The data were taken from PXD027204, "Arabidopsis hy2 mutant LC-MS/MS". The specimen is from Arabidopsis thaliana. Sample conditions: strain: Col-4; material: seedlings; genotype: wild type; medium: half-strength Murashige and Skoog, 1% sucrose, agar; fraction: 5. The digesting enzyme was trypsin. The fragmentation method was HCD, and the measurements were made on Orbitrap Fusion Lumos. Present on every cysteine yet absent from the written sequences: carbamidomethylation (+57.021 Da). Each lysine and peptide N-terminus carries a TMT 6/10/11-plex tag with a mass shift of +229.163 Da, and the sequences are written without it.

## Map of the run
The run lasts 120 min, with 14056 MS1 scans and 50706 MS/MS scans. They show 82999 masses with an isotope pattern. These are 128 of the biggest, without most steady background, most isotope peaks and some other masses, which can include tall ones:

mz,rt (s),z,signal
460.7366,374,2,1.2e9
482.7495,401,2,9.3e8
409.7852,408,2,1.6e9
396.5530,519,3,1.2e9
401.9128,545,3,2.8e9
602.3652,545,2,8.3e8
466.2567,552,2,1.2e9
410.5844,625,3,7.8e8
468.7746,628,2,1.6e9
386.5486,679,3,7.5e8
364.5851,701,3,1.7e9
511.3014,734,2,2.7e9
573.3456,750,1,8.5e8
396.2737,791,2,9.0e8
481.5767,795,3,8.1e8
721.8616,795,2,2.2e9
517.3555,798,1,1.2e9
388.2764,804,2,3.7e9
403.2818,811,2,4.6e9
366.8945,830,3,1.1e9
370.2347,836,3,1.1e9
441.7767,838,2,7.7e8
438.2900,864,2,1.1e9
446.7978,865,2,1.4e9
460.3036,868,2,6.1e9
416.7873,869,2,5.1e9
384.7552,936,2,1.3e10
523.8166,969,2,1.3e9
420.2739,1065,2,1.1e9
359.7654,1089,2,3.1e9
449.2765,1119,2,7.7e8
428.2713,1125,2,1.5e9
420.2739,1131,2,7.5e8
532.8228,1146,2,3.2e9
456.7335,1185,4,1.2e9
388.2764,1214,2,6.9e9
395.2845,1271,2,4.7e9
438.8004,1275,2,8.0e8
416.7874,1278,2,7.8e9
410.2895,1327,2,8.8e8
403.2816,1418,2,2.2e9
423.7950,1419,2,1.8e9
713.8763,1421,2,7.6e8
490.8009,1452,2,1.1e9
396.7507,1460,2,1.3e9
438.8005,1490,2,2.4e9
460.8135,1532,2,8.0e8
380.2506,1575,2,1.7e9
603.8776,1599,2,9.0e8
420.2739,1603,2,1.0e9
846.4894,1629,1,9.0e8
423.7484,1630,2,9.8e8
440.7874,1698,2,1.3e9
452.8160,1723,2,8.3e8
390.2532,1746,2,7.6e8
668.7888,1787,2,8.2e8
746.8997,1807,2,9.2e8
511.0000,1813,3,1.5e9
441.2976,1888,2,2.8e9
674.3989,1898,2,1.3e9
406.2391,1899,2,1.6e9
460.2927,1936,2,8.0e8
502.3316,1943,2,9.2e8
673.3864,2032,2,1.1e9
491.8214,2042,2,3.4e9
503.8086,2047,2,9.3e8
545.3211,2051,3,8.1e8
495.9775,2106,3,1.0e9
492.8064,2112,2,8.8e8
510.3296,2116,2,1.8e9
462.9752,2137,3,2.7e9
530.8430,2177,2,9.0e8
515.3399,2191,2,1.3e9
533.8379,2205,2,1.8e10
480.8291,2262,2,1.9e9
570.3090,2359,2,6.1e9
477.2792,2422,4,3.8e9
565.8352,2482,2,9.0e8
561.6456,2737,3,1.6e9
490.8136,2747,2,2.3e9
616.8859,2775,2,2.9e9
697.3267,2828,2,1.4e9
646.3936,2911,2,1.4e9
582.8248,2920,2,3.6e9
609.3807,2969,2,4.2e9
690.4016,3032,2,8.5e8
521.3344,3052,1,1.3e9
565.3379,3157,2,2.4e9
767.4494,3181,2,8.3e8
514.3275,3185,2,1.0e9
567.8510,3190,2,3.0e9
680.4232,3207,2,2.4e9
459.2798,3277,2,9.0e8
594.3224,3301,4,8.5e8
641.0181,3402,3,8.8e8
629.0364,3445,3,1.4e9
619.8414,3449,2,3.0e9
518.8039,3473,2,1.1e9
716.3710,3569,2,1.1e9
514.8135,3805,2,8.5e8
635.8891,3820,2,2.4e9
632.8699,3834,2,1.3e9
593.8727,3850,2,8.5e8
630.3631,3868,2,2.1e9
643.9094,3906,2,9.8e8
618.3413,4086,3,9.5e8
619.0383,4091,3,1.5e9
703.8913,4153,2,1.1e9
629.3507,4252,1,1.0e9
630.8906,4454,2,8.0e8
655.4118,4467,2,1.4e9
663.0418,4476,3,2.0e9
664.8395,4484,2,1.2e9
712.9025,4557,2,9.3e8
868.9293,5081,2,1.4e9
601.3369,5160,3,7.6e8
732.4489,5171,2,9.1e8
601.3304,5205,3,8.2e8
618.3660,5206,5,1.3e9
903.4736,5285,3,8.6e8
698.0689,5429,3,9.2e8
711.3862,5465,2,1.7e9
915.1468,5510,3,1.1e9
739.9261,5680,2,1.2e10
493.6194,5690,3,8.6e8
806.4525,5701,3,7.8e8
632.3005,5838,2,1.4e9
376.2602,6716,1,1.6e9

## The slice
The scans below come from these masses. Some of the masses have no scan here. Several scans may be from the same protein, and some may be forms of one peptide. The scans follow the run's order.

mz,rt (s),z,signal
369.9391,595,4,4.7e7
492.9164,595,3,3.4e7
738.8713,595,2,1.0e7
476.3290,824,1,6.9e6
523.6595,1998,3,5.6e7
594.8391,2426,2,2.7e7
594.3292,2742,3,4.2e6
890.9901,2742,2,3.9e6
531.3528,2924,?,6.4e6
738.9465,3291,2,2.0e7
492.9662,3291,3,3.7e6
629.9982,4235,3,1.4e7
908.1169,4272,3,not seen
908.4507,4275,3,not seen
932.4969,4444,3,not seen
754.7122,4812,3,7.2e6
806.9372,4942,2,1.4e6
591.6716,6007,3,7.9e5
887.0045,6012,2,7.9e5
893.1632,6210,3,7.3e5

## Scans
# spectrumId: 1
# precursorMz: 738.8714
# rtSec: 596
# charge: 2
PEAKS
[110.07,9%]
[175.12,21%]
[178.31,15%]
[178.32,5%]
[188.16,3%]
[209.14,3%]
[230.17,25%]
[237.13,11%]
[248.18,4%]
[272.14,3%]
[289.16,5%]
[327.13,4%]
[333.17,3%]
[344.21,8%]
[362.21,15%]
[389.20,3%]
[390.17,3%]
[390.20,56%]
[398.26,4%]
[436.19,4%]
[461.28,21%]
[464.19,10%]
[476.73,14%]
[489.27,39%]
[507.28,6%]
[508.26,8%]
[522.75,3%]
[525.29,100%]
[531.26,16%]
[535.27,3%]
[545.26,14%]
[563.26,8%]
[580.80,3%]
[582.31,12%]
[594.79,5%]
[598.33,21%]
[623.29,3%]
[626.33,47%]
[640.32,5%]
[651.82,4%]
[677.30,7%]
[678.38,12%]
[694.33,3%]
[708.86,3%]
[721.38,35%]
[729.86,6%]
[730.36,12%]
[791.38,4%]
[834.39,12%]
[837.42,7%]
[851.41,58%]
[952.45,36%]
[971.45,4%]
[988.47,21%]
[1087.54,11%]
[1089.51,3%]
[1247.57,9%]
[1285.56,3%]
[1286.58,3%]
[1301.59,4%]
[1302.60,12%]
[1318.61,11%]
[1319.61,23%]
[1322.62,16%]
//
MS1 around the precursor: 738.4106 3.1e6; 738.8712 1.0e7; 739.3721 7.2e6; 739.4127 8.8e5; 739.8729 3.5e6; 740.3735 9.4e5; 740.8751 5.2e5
Marked peaks: y1 +R at 175.12, y2 +N at 289.16, y4 +HV at 525.29, y5 +D at 640.32, y7 +PN at 851.41, y8 +H at 988.47, y9 +V at 1087.54, b1 +C at 390.20, b2 +V at 489.27, b3 +H at 626.33, b5 +PN at 837.42, b6 +D at 952.45, b6++ at 476.73, b7 +H at 1089.51, b7++ at 545.26, b8++ +V at 594.79, b9++ +N at 651.82, y2-NH3 at 272.14, y4-H2O at 507.28, y4-NH3 at 508.26, y5-NH3 at 623.29, y7-NH3 at 834.39, y8-NH3 at 971.45, y9-H2O++ at 535.27, a1 at 362.21, a2 at 461.28, a3 at 598.33, precursor-H2O++ at 729.86, precursor-NH3++ at 730.36, VH-CO internal at 209.14, VH internal at 237.13, PND internal at 327.13, HPND internal at 464.19, PNDHV internal at 563.26, PNDHVN internal at 677.30, immonium H at 110.07, whole tag at 230.17
Putative peptide: CVHPNDHVNR
Match probability: 99%
Other possibilities: -

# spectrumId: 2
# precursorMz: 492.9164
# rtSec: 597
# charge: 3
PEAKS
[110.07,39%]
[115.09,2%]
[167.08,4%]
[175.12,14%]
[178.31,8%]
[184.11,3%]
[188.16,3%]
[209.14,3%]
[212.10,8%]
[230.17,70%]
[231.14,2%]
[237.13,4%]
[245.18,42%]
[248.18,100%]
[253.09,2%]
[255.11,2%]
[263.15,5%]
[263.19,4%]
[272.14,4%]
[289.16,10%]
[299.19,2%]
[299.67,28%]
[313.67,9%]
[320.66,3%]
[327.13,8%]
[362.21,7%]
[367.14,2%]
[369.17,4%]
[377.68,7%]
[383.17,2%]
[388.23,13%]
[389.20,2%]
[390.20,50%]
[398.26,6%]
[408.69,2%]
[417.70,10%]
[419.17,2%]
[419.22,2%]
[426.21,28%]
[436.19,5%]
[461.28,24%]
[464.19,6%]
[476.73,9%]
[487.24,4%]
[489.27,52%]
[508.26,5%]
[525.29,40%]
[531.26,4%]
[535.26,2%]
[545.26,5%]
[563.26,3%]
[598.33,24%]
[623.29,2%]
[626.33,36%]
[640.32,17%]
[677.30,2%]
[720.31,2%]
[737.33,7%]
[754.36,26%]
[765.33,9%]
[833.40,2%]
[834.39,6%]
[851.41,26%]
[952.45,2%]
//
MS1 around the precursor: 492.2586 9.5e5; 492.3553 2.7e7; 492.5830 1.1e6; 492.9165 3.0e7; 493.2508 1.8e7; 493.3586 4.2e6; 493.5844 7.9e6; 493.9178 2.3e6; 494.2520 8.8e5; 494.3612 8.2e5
The same neutral mass as scan 1, at another charge and at about the same time. Recurring here: scan 1's b6, b6++, b7++, y1, y2, y4, y5 and y7.
Marked peaks: y1 +R at 175.12, y2 +N at 289.16, y3 +V at 388.23, y4 +H at 525.29, y4++ at 263.15, y5 +D at 640.32, y5++ at 320.66, y6 +N at 754.36, y6++ at 377.68, y7 +P at 851.41, y7++ at 426.21, b1 +C at 390.20, b2 +V at 489.27, b3 +H at 626.33, b3++ at 313.67, b5++ +PN at 419.22, b6 +D at 952.45, b6++ at 476.73, b7++ +H at 545.26, y2-NH3 at 272.14, y4-NH3 at 508.26, y5-NH3 at 623.29, y6-NH3 at 737.33, y6-NH3++ at 369.17, y7-H2O at 833.40, y7-NH3 at 834.39, y7-NH3++ at 417.70, y9-H2O++ at 535.26, a1 at 362.21, a2 at 461.28, a3 at 598.33, precursor-NH3+++ at 487.24, PN-CO internal at 184.11, VH-CO internal at 209.14, PN internal at 212.10, VH internal at 237.13, DH internal at 253.09, PND internal at 327.13, NDH internal at 367.14, HPND internal at 464.19, PNDHV internal at 563.26, PNDHVN internal at 677.30, immonium H at 110.07, whole tag at 230.17
Putative peptide: CVHPNDHVNR
Match probability: 99%
Other possibilities: -

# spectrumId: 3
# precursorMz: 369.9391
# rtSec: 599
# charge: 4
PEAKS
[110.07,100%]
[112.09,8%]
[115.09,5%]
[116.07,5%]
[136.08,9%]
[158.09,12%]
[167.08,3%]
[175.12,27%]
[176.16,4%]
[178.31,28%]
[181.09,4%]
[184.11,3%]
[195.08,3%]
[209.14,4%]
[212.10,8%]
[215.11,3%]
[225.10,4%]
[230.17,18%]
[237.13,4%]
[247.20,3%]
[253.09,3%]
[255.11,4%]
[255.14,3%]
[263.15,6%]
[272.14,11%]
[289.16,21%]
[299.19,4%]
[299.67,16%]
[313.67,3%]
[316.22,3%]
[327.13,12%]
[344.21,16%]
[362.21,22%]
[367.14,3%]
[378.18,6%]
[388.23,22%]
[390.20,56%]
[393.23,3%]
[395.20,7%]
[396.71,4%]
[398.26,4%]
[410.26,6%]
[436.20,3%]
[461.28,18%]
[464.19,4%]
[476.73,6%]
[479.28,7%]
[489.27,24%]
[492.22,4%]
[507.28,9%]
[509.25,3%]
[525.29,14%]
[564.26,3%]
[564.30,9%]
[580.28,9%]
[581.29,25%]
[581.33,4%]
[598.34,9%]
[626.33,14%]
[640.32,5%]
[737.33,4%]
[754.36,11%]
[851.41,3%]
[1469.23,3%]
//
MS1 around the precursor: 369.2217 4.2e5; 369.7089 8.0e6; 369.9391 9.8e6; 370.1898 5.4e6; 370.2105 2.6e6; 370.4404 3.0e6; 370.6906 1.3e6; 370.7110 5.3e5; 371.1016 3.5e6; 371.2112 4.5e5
Same neutral mass as scan 2, in a different charge state and at about the same time. Shared peaks include that scan's y1, y2, y3, y4, y4++, y5, y6 and y7.
Marked peaks: y1 +R at 175.12, y2 +N at 289.16, y3 +V at 388.23, y4 +H at 525.29, y4++ at 263.15, y5 +D at 640.32, y6 +N at 754.36, y7 +P at 851.41, b1 +C at 390.20, b2 +V at 489.27, b3 +H at 626.33, b3++ at 313.67, b6++ +PND at 476.73, y1-NH3 at 158.09, y2-NH3 at 272.14, y4-H2O at 507.28, y6-NH3 at 737.33, a1 at 362.21, a2 at 461.28, a3 at 598.34, PN-CO internal at 184.11, VH-CO internal at 209.14, PN internal at 212.10, DH-CO internal at 225.10, VH internal at 237.13, DH internal at 253.09, PND internal at 327.13, NDH internal at 367.14, HPND internal at 464.19, immonium H at 110.07, immonium R-NH3 at 112.09, whole tag at 230.17
Putative peptide: CVHPNDHVNR
Match probability: 99%
Other possibilities: -

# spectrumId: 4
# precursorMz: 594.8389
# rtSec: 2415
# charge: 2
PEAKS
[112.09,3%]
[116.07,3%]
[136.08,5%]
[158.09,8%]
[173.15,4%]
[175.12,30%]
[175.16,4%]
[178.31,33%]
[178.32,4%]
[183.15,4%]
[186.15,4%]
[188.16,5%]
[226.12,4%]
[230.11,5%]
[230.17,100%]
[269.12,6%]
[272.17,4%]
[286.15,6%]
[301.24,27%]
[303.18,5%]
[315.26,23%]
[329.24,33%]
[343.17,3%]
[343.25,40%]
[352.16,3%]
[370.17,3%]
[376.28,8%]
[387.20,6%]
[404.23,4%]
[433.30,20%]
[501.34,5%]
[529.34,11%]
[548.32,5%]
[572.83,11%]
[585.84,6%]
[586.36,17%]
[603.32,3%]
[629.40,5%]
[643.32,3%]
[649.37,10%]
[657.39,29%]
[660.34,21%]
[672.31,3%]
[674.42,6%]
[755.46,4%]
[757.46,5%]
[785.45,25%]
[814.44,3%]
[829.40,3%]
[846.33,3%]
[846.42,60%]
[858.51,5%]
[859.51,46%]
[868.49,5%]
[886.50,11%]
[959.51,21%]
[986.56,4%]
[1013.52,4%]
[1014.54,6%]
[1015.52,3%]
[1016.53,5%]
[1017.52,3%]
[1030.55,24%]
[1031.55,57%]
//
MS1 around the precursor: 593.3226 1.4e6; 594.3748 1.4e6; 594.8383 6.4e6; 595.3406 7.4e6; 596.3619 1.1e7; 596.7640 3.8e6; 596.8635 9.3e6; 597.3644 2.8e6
Marked peaks: y1 +R at 175.12, y2 +Q at 303.18, y3 +T at 404.23, y5 +AQ at 603.32, y6 +G at 660.34, y7 +W at 846.42, b1 +L at 343.25, b2 +W at 529.34, b3 +G at 586.36, b4 +A at 657.39, b5 +Q at 785.45, b6 +T at 886.50, y1-NH3 at 158.09, y2-NH3 at 286.15, y3-NH3 at 387.20, y6-NH3 at 643.32, y7-NH3 at 829.40, b6-H2O at 868.49, a1 at 315.26, a2 at 501.34, a4 at 629.40, a5 at 757.46, a6 at 858.51, precursor-H2O++ at 585.84, immonium R-NH3 at 112.09, whole tag at 230.17
Putative peptide: LWGAQTQR
Match probability: 99%
Other possibilities: -

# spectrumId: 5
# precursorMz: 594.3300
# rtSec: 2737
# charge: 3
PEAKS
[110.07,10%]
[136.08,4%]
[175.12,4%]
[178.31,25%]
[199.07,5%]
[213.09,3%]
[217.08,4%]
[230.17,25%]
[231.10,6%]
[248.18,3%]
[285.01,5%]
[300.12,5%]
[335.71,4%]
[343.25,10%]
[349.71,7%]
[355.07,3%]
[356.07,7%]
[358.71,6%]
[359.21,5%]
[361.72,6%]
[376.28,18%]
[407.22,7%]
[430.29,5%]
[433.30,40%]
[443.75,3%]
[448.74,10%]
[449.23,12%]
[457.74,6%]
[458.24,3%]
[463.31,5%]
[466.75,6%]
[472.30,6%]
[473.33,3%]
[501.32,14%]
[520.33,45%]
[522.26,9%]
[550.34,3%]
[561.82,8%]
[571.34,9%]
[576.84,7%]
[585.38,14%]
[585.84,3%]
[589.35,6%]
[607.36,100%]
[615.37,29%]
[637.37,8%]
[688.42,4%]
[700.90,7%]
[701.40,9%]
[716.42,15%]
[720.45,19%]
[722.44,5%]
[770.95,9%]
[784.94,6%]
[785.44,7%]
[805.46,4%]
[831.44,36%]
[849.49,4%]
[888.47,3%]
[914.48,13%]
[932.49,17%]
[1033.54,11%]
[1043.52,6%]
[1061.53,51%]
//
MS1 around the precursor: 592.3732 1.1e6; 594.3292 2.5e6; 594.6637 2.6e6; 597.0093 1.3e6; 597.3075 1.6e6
Marked peaks: y1 +K at 376.28, y2 +G at 433.30, y3 +S at 520.33, y4 +S at 607.36, y5 +I at 720.45, y6 +E at 849.49, b1 +I at 343.25, b2 +S at 430.29, b3 +A at 501.32, b4 +N at 615.37, b5 +T at 716.42, b6 +D at 831.44, b7 +T at 932.49, b8 +E at 1061.53, y4-H2O at 589.35, b7-H2O at 914.48, b8-H2O at 1043.52, a3 at 473.33, a5 at 688.42, a8 at 1033.54, TD-H2O internal at 199.07, TE-H2O internal at 213.09, TD internal at 217.08, TE internal at 231.10, whole tag at 230.17
Putative peptide: ISANTDTEISSGK
Match probability: 99%
Other possibilities: -

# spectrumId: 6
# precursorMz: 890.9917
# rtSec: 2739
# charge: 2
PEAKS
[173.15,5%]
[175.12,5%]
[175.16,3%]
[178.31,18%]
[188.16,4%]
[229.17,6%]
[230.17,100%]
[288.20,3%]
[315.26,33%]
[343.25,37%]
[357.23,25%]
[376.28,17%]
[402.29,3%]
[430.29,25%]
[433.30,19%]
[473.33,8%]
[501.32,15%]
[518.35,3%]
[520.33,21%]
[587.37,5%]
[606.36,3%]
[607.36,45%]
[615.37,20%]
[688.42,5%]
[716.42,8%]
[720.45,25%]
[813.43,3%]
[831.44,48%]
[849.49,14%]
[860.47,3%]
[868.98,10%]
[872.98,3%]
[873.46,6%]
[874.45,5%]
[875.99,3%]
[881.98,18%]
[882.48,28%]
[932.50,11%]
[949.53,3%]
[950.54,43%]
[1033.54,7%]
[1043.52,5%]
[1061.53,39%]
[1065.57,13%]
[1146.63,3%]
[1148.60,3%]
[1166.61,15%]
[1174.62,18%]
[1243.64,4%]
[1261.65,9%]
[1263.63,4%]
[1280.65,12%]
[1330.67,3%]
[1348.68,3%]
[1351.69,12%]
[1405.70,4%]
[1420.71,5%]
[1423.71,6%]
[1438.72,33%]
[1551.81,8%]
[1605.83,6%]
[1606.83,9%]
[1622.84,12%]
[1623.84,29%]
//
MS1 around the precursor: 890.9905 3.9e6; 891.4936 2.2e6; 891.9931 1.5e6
Same neutral mass as scan 5, at another charge and at about the same time. The peaks in common include that scan's b7, b8, y1, y2, y3, y4, y5 and y6.
Marked peaks: y1 +K at 376.28, y2 +G at 433.30, y3 +S at 520.33, y4 +S at 607.36, y5 +I at 720.45, y6 +E at 849.49, y7 +T at 950.54, y8 +D at 1065.57, y9 +T at 1166.61, y10 +N at 1280.65, y11 +A at 1351.69, y12 +S at 1438.72, b1 +I at 343.25, b2 +S at 430.29, b3 +A at 501.32, b4 +N at 615.37, b5 +T at 716.42, b6 +D at 831.44, b7 +T at 932.50, b8 +E at 1061.53, b9 +I at 1174.62, b10 +S at 1261.65, b11 +S at 1348.68, b12 +G at 1405.70, y9-H2O at 1148.60, y10-NH3 at 1263.63, y12-H2O at 1420.71, b6-H2O at 813.43, b8-H2O at 1043.52, b10-H2O at 1243.64, b11-H2O at 1330.67, a1 at 315.26, a2 at 402.29, a3 at 473.33, a4 at 587.37, a5 at 688.42, a8 at 1033.54, a9 at 1146.63, precursor-H2O++ at 881.98, precursor-NH3++ at 882.48, whole tag at 230.17
Putative peptide: ISANTDTEISSGK
Match probability: 99%
Other possibilities: -

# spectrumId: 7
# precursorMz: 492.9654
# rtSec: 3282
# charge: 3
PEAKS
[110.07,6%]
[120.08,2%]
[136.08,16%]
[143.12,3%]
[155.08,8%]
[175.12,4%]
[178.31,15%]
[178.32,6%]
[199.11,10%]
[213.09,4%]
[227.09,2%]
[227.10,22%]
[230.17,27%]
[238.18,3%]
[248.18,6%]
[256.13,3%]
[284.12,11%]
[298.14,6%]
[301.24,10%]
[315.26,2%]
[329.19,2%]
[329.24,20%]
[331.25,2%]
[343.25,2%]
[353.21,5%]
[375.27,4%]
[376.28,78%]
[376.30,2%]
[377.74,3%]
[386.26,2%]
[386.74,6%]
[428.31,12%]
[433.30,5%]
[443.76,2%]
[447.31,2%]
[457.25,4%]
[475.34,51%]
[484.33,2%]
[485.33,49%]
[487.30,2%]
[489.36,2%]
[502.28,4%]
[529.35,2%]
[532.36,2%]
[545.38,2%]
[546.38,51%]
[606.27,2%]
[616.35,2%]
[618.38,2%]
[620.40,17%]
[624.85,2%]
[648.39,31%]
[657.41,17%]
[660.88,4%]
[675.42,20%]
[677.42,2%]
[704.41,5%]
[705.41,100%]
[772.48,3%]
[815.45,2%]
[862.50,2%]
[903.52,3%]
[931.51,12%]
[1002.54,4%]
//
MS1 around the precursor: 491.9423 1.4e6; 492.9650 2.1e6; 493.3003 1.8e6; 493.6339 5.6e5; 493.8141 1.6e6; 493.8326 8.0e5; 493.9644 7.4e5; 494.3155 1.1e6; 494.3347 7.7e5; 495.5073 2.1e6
Marked peaks: y1 +K at 376.28, y2 +V at 475.34, y2++ at 238.18, y3 +A at 546.38, y4 +E at 675.42, y5 +P at 772.48, y5++ at 386.74, b1 +V at 329.24, b2 +V at 428.31, b3 +G at 485.33, b4 +Y at 648.39, b5 +G at 705.41, b7 +PE at 931.51, b8 +A at 1002.54, y4-H2O at 657.41, y5-H2O++ at 377.74, a1 at 301.24, a4 at 620.40, a5 at 677.42, a7 at 903.52, GP internal at 155.08, PE-CO internal at 199.11, PE internal at 227.10, GPE internal at 284.12, PEA internal at 298.14, immonium Y at 136.08, whole tag at 230.17
Putative peptide: VVGYGPEAVK
Match probability: 99%
Other possibilities: -

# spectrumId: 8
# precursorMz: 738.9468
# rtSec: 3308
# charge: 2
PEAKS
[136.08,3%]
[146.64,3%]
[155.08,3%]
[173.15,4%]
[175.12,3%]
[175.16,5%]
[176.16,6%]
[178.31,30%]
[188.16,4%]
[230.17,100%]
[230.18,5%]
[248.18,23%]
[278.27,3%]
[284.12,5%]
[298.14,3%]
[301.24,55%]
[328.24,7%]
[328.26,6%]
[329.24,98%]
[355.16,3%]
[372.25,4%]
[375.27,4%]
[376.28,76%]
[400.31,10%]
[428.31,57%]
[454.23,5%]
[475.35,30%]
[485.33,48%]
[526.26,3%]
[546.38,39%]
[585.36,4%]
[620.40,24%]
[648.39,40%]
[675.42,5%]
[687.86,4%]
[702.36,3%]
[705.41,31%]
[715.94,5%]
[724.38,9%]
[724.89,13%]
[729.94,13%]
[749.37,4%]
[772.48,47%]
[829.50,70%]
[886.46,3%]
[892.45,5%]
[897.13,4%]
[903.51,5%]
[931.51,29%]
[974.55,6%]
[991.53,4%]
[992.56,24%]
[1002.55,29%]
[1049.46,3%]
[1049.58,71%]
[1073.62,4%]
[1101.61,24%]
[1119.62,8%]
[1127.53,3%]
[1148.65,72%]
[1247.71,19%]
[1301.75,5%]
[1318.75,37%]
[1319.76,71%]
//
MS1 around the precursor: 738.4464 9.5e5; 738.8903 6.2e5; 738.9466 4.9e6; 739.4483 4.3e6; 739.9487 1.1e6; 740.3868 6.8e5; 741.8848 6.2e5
The same neutral mass as scan 7, at another charge and at about the same time. The peaks in common include scan 7's b5, b7, b8, y1, y2, y3, y4 and y5.
Marked peaks: y1 +K at 376.28, y2 +V at 475.35, y3 +A at 546.38, y4 +E at 675.42, y5 +P at 772.48, y6 +G at 829.50, y7 +Y at 992.56, y8 +G at 1049.58, y9 +V at 1148.65, b1 +V at 329.24, b2 +V at 428.31, b3 +G at 485.33, b4 +Y at 648.39, b5 +G at 705.41, b7 +PE at 931.51, b8 +A at 1002.55, b9 +V at 1101.61, y7-H2O at 974.55, a1 at 301.24, a2 at 400.31, a4 at 620.40, a7 at 903.51, a9 at 1073.62, precursor-H2O++ at 729.94, GP internal at 155.08, GPE internal at 284.12, PEA internal at 298.14, GPEA internal at 355.16, immonium Y at 136.08, whole tag at 230.17
Putative peptide: VVGYGPEAVK
Match probability: 99%
Other possibilities: -

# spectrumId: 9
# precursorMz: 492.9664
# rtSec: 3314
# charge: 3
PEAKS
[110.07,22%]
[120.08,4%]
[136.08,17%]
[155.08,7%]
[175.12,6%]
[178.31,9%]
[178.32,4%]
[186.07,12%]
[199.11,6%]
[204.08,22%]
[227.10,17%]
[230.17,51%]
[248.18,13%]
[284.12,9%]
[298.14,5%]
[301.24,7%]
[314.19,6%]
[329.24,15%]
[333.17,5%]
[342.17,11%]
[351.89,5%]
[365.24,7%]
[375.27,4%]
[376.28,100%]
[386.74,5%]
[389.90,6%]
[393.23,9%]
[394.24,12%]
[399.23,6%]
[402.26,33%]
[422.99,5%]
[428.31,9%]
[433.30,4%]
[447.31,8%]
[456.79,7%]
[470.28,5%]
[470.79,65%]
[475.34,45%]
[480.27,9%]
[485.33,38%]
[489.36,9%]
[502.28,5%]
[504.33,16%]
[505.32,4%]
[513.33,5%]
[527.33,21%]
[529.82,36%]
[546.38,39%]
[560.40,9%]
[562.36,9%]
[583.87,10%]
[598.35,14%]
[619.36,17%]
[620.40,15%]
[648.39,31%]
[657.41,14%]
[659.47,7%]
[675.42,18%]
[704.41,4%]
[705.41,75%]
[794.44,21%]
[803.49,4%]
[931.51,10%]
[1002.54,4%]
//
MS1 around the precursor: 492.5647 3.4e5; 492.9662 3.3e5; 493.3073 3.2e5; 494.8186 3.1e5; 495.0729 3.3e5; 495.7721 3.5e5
Same neutral mass as scan 8, in a different charge state and at about the same time. Recurring here: that scan's b4, b5, b7, b8, y1, y2, y3 and y4.
Marked peaks: y1 +K at 376.28, y2 +V at 475.34, y3 +A at 546.38, y4 +E at 675.42, y5++ +P at 386.74, b1 +V at 329.24, b2 +V at 428.31, b3 +G at 485.33, b4 +Y at 648.39, b5 +G at 705.41, b7 +PE at 931.51, b8 +A at 1002.54, y4-H2O at 657.41, a1 at 301.24, a4 at 620.40, GP internal at 155.08, PE-CO internal at 199.11, PE internal at 227.10, GPE internal at 284.12, PEA internal at 298.14, immonium Y at 136.08, whole tag at 230.17
Putative peptide: VVGYGPEAVK
Match probability: 99%
Other possibilities: -

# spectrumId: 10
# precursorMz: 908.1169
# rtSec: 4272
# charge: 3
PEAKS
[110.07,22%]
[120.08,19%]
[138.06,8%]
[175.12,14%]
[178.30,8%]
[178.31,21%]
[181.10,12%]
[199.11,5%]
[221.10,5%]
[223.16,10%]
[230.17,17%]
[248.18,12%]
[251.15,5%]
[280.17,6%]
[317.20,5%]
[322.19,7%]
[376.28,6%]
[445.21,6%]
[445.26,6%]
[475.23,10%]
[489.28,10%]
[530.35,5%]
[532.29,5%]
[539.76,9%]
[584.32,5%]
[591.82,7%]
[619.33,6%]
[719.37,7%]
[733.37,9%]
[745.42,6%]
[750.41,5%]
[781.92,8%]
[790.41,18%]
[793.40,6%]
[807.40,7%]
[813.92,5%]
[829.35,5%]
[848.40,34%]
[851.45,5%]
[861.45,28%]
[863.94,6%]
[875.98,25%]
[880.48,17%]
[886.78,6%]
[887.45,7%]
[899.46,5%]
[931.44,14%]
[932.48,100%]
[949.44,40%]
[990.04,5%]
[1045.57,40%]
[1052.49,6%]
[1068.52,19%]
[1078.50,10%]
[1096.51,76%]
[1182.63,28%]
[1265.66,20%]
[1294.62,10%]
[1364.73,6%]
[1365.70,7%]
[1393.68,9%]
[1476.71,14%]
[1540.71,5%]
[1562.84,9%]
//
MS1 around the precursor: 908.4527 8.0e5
Marked peaks: y1 +R at 175.12, y4 +INS at 489.28, y6 +TE at 719.37, y7 +A at 790.41, y8 +A at 861.45, y9 +A at 932.48, y10 +I at 1045.57, y11 +H at 1182.63, y11++ at 591.82, y15++ at 813.92, y16++ +F at 887.45, b1 +S at 317.20, b2 +Q at 445.26, b3 +S at 532.29, b4 +S at 619.33, b5 +N at 733.37, b6 +D at 848.40, b7 +T at 949.44, b8 +F at 1096.51, b10 +PT at 1294.62, b11 +V at 1393.68, b12 +M[Oxidation] at 1540.71, y12-CH4SO at 1265.66, y13-CH4SO at 1364.73, y15-CH4SO at 1562.84, y15-CH4SO++ at 781.92, b8-H2O at 1078.50, b12-CH4SO at 1476.71, a8 at 1068.52, a11 at 1365.70, precursor-CH4SO+++ at 886.78, PT-H2O internal at 181.10, PT internal at 199.11, HI-CO internal at 223.16, HI internal at 251.15, HIA internal at 322.19, PTVM[Oxidation] internal at 445.21, immonium H at 110.07, immonium F at 120.08, whole tag at 230.17
Putative peptide: SQSSNDTFPTVM[Oxidation]HIAAATEINSR
Match probability: 99%
Other possibilities: -

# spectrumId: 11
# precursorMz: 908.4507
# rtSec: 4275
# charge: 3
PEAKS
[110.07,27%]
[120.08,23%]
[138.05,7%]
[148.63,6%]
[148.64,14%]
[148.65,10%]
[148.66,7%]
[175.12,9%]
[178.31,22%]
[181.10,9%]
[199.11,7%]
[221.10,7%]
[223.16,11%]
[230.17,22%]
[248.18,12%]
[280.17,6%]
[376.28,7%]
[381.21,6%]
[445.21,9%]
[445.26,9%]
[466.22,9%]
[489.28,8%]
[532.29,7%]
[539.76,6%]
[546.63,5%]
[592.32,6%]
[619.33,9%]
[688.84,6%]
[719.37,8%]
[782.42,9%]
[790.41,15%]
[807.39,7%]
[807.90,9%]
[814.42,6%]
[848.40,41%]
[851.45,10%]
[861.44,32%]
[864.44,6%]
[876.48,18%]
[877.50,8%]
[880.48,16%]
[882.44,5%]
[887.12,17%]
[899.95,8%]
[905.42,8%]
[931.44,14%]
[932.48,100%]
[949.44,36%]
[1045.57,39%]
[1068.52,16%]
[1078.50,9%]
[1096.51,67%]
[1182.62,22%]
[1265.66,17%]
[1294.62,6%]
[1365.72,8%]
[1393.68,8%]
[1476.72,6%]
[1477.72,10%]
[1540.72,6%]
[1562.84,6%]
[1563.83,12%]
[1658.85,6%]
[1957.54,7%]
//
Marked peaks: y1 +R at 175.12, y4 +INS at 489.28, y6 +TE at 719.37, y7 +A at 790.41, y8 +A at 861.44, y9 +A at 932.48, y10 +I at 1045.57, y11 +H at 1182.62, b2 +SQ at 445.26, b3 +S at 532.29, b4 +S at 619.33, b6 +ND at 848.40, b7 +T at 949.44, b8 +F at 1096.51, b10 +PT at 1294.62, b11 +V at 1393.68, b12 +M[Oxidation] at 1540.72, y12-CH4SO at 1265.66, y15-CH4SO at 1562.84, b8-H2O at 1078.50, b12-CH4SO at 1476.72, a8 at 1068.52, PT-H2O internal at 181.10, PT internal at 199.11, PTVM[Oxidation] internal at 445.21, immonium H at 110.07, immonium F at 120.08, whole tag at 230.17, b12-CH4SO isotope at 1477.72, y15-CH4SO isotope at 1563.83
Putative peptide: SQSSNDTFPTVM[Oxidation]HIAAATEINSR with an M+1 precursor
Match probability: 99%
Other possibilities: -

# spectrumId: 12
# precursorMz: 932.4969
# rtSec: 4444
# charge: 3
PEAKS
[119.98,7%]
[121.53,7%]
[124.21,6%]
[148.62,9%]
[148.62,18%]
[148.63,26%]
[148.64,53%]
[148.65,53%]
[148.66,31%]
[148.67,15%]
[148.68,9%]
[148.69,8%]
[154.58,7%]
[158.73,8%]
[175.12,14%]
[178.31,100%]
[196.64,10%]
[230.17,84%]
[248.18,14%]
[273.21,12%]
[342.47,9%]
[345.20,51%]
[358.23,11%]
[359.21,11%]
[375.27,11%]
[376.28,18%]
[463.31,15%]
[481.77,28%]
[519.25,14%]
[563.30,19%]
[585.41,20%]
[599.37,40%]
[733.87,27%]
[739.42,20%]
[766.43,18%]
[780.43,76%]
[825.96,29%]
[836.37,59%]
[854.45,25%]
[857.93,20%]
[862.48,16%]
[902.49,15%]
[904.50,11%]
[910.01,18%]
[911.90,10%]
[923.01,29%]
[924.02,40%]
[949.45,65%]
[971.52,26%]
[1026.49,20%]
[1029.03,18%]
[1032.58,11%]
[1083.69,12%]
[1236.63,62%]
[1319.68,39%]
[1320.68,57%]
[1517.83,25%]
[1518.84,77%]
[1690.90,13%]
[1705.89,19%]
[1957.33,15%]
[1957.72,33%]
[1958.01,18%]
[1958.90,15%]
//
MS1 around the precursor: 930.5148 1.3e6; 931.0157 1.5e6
Marked peaks: y1 +K at 376.28, y2 +S at 463.31, y4 +FE at 739.42, y5 +D at 854.45, y7 +GD at 1026.49, y9 +PI at 1236.63, y11++ +GK at 825.96, y13++ +PV at 924.02, b1 +E at 359.21, b2 +C at 519.25, b5 +TSE at 836.37, b6 +I at 949.45, b10++ at 780.43, b14++ at 971.52, b15++ +D at 1029.03, whole tag at 230.17
Putative peptide: ECTSEIPVGKPIGDDFESK
Match probability: 99%
Other possibilities: -

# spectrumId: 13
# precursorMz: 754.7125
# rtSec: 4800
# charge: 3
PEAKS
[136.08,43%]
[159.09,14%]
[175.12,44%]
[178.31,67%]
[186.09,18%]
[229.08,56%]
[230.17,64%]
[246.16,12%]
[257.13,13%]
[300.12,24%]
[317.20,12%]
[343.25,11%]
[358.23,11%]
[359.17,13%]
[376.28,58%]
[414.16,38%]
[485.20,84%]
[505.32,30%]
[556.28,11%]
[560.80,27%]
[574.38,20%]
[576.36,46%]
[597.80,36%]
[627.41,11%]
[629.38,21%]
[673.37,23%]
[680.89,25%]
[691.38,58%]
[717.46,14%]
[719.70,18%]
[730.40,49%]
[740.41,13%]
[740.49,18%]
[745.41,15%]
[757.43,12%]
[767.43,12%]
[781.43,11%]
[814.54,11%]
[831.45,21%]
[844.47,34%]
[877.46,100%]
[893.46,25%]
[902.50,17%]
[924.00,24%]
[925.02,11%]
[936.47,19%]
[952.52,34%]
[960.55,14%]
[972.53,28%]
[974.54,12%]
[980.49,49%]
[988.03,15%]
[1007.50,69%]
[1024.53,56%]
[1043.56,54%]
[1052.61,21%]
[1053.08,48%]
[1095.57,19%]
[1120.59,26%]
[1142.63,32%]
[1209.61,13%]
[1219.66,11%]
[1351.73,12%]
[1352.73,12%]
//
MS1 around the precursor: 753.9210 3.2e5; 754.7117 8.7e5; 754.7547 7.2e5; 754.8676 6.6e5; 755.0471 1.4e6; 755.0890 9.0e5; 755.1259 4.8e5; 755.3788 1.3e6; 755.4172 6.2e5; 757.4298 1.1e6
Marked peaks: no assignments
Putative peptide: not identified

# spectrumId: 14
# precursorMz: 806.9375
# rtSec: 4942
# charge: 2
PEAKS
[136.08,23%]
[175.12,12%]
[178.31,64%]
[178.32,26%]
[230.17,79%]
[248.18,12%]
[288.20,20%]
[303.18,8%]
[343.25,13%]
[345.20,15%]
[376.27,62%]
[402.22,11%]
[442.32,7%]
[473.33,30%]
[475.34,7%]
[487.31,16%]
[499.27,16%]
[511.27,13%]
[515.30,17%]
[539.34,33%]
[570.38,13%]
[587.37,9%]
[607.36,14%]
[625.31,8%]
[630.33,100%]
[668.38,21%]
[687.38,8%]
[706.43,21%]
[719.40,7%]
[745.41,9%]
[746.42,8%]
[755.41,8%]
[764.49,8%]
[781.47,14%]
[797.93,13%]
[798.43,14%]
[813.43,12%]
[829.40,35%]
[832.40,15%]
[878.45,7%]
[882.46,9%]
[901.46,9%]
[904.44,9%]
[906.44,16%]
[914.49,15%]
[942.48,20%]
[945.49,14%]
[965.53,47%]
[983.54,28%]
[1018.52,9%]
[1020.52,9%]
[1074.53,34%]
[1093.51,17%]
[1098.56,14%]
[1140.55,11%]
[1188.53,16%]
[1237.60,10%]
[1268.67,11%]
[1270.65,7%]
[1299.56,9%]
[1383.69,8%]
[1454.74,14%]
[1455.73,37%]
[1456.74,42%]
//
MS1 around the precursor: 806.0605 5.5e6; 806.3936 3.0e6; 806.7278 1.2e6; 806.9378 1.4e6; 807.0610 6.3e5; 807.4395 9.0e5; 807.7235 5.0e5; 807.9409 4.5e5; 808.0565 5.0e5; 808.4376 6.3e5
Marked peaks: y1 +K at 376.27, y6 at 983.54, y7 +D at 1098.56, y9 +GI at 1268.67, b1 +D at 345.20, b2 +G at 402.22, b3 +I at 515.30, b4 +D at 630.33, b6 +EF at 906.44, b9 +MSL at 1237.60, y6-H2O at 965.53, a3 at 487.31, a6 at 878.45, precursor-H2O++ at 797.93, precursor-NH3++ at 798.43, whole tag at 230.17
Putative peptide: DGIDEFMSLK
Match probability: 70%
Other possibilities: -

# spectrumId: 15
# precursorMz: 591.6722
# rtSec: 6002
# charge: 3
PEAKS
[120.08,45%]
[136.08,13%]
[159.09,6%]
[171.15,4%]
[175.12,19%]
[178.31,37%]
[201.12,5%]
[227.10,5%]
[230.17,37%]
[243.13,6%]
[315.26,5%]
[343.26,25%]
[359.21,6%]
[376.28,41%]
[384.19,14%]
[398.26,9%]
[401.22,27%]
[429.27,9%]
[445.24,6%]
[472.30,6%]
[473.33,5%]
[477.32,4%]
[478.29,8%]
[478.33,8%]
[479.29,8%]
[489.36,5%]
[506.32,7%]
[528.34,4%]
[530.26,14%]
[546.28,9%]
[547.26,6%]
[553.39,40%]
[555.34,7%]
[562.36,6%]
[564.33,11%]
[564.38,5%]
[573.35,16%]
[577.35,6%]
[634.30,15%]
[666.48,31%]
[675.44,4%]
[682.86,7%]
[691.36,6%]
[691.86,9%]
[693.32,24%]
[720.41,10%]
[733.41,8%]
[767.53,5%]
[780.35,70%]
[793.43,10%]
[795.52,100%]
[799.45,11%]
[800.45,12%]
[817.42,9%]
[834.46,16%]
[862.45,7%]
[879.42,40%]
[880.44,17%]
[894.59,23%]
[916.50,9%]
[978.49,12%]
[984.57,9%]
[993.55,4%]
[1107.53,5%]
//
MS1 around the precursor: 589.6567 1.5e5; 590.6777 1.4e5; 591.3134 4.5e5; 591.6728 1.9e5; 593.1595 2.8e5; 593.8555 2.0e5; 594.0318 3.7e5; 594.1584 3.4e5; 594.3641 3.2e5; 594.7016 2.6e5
Marked peaks: y1 +R at 175.12, y3 +PE at 401.22, y4 +E at 530.26, y5 +Y at 693.32, y6 +S at 780.35, y7 +V at 879.42, y8 +V at 978.49, y9 +E at 1107.53, b1 +L at 343.26, b3 +PL at 553.39, b4 +L at 666.48, b5 +E at 795.52, b6 +V at 894.59, y3-NH3 at 384.19, a1 at 315.26, a5 at 767.53, EP internal at 227.10, LE internal at 243.13, immonium Y at 136.08, whole tag at 230.17
Putative peptide: LPLLEVVSYEPER
Match probability: 99%
Other possibilities: -

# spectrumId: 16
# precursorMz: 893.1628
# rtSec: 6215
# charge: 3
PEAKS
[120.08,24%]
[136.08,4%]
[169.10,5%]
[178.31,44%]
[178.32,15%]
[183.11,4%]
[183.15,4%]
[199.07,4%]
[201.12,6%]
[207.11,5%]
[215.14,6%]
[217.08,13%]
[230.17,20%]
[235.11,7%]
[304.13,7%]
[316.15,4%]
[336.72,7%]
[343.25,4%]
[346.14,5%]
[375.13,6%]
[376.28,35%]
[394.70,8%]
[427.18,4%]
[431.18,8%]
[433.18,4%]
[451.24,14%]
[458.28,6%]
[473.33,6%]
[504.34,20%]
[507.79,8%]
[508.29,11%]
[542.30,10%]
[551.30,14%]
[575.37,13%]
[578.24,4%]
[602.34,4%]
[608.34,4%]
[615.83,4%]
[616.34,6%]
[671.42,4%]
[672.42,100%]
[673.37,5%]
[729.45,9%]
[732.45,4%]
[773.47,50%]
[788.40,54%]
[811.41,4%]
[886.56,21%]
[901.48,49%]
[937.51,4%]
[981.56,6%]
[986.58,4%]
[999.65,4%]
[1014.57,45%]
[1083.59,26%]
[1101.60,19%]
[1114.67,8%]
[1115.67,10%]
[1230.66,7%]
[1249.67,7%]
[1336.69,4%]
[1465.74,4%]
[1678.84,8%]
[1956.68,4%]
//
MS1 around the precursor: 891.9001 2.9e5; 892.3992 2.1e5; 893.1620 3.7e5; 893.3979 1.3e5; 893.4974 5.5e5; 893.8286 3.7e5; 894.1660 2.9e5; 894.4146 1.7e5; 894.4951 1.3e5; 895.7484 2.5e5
Marked peaks: y1 +K at 376.28, y2 +Q at 504.34, y3 +A at 575.37, y4 +P at 672.42, y4++ at 336.72, y5 +T at 773.47, y6 +I at 886.56, y7 +I at 999.65, y8 +D at 1114.67, b1 +L at 343.25, b2 +D at 458.28, b4 +SQ at 673.37, b5 +D at 788.40, b6 +L at 901.48, b7 +L at 1014.57, b8 +S at 1101.60, b13 at 1678.84, b8-H2O at 1083.59, b9-H2O at 1230.66, a7 at 986.58, PA internal at 169.10, LS-H2O internal at 183.11, SE-H2O internal at 199.07, LS internal at 201.12, SF-CO internal at 207.11, IT internal at 215.14, SE internal at 217.08, SF internal at 235.11, SEV internal at 316.15, SEVD internal at 431.18, immonium F at 120.08, whole tag at 230.17, y8 isotope at 1115.67
Putative peptide: LDSQDLLSFSEVDIITPAQK
Match probability: 99%
Other possibilities: -

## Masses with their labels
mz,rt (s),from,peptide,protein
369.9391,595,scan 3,CVHPNDHVNR,FUM1
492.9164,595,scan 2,CVHPNDHVNR,FUM1
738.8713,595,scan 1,CVHPNDHVNR,FUM1
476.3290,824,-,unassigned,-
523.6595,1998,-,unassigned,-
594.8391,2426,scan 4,LWGAQTQR,FUM1 (or a close relative)
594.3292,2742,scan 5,ISANTDTEISSGK,MD-2-related lipid recognition domain-containing protein / ML domain-containing protein (F4J7G5)
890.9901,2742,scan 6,ISANTDTEISSGK,MD-2-related lipid recognition domain-containing protein / ML domain-containing protein (F4J7G5)
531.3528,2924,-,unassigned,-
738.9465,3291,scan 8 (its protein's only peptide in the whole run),VVGYGPEAVK,FKBP13 (rests on one peptide)
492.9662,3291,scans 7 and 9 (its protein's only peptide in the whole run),VVGYGPEAVK,FKBP13 (rests on one peptide)
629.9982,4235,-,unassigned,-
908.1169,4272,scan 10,SQSSNDTFPTVM[Oxidation]HIAAATEINSR,FUM1
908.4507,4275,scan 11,SQSSNDTFPTVM[Oxidation]HIAAATEINSR with an M+1 precursor,FUM1
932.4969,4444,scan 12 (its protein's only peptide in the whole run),ECTSEIPVGKPIGDDFESK,WDL3 (rests on one peptide)
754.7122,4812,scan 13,unassigned,-
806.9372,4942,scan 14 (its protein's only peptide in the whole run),DGIDEFMSLK (uncertain),"CDA6, if the peptide is right (rests on one peptide)"
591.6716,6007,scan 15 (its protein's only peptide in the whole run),LPLLEVVSYEPER,DNAJ heat shock N-terminal domain-containing protein (A0A1P8AM23) (rests on one peptide)
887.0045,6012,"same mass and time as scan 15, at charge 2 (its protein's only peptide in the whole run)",LPLLEVVSYEPER,DNAJ heat shock N-terminal domain-containing protein (A0A1P8AM23) (rests on one peptide)
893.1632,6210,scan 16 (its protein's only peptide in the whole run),LDSQDLLSFSEVDIITPAQK,ABCD1 (rests on one peptide)

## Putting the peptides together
- Scans 1, 2, 3, 4, 10 and 11: 3 peptides of Fumarate hydratase 1, mitochondrial (FUM1, P93033). These scans cover residues 49-56 and 155-187 of its 492 residues. 1 of the peptides could also come from a close relative.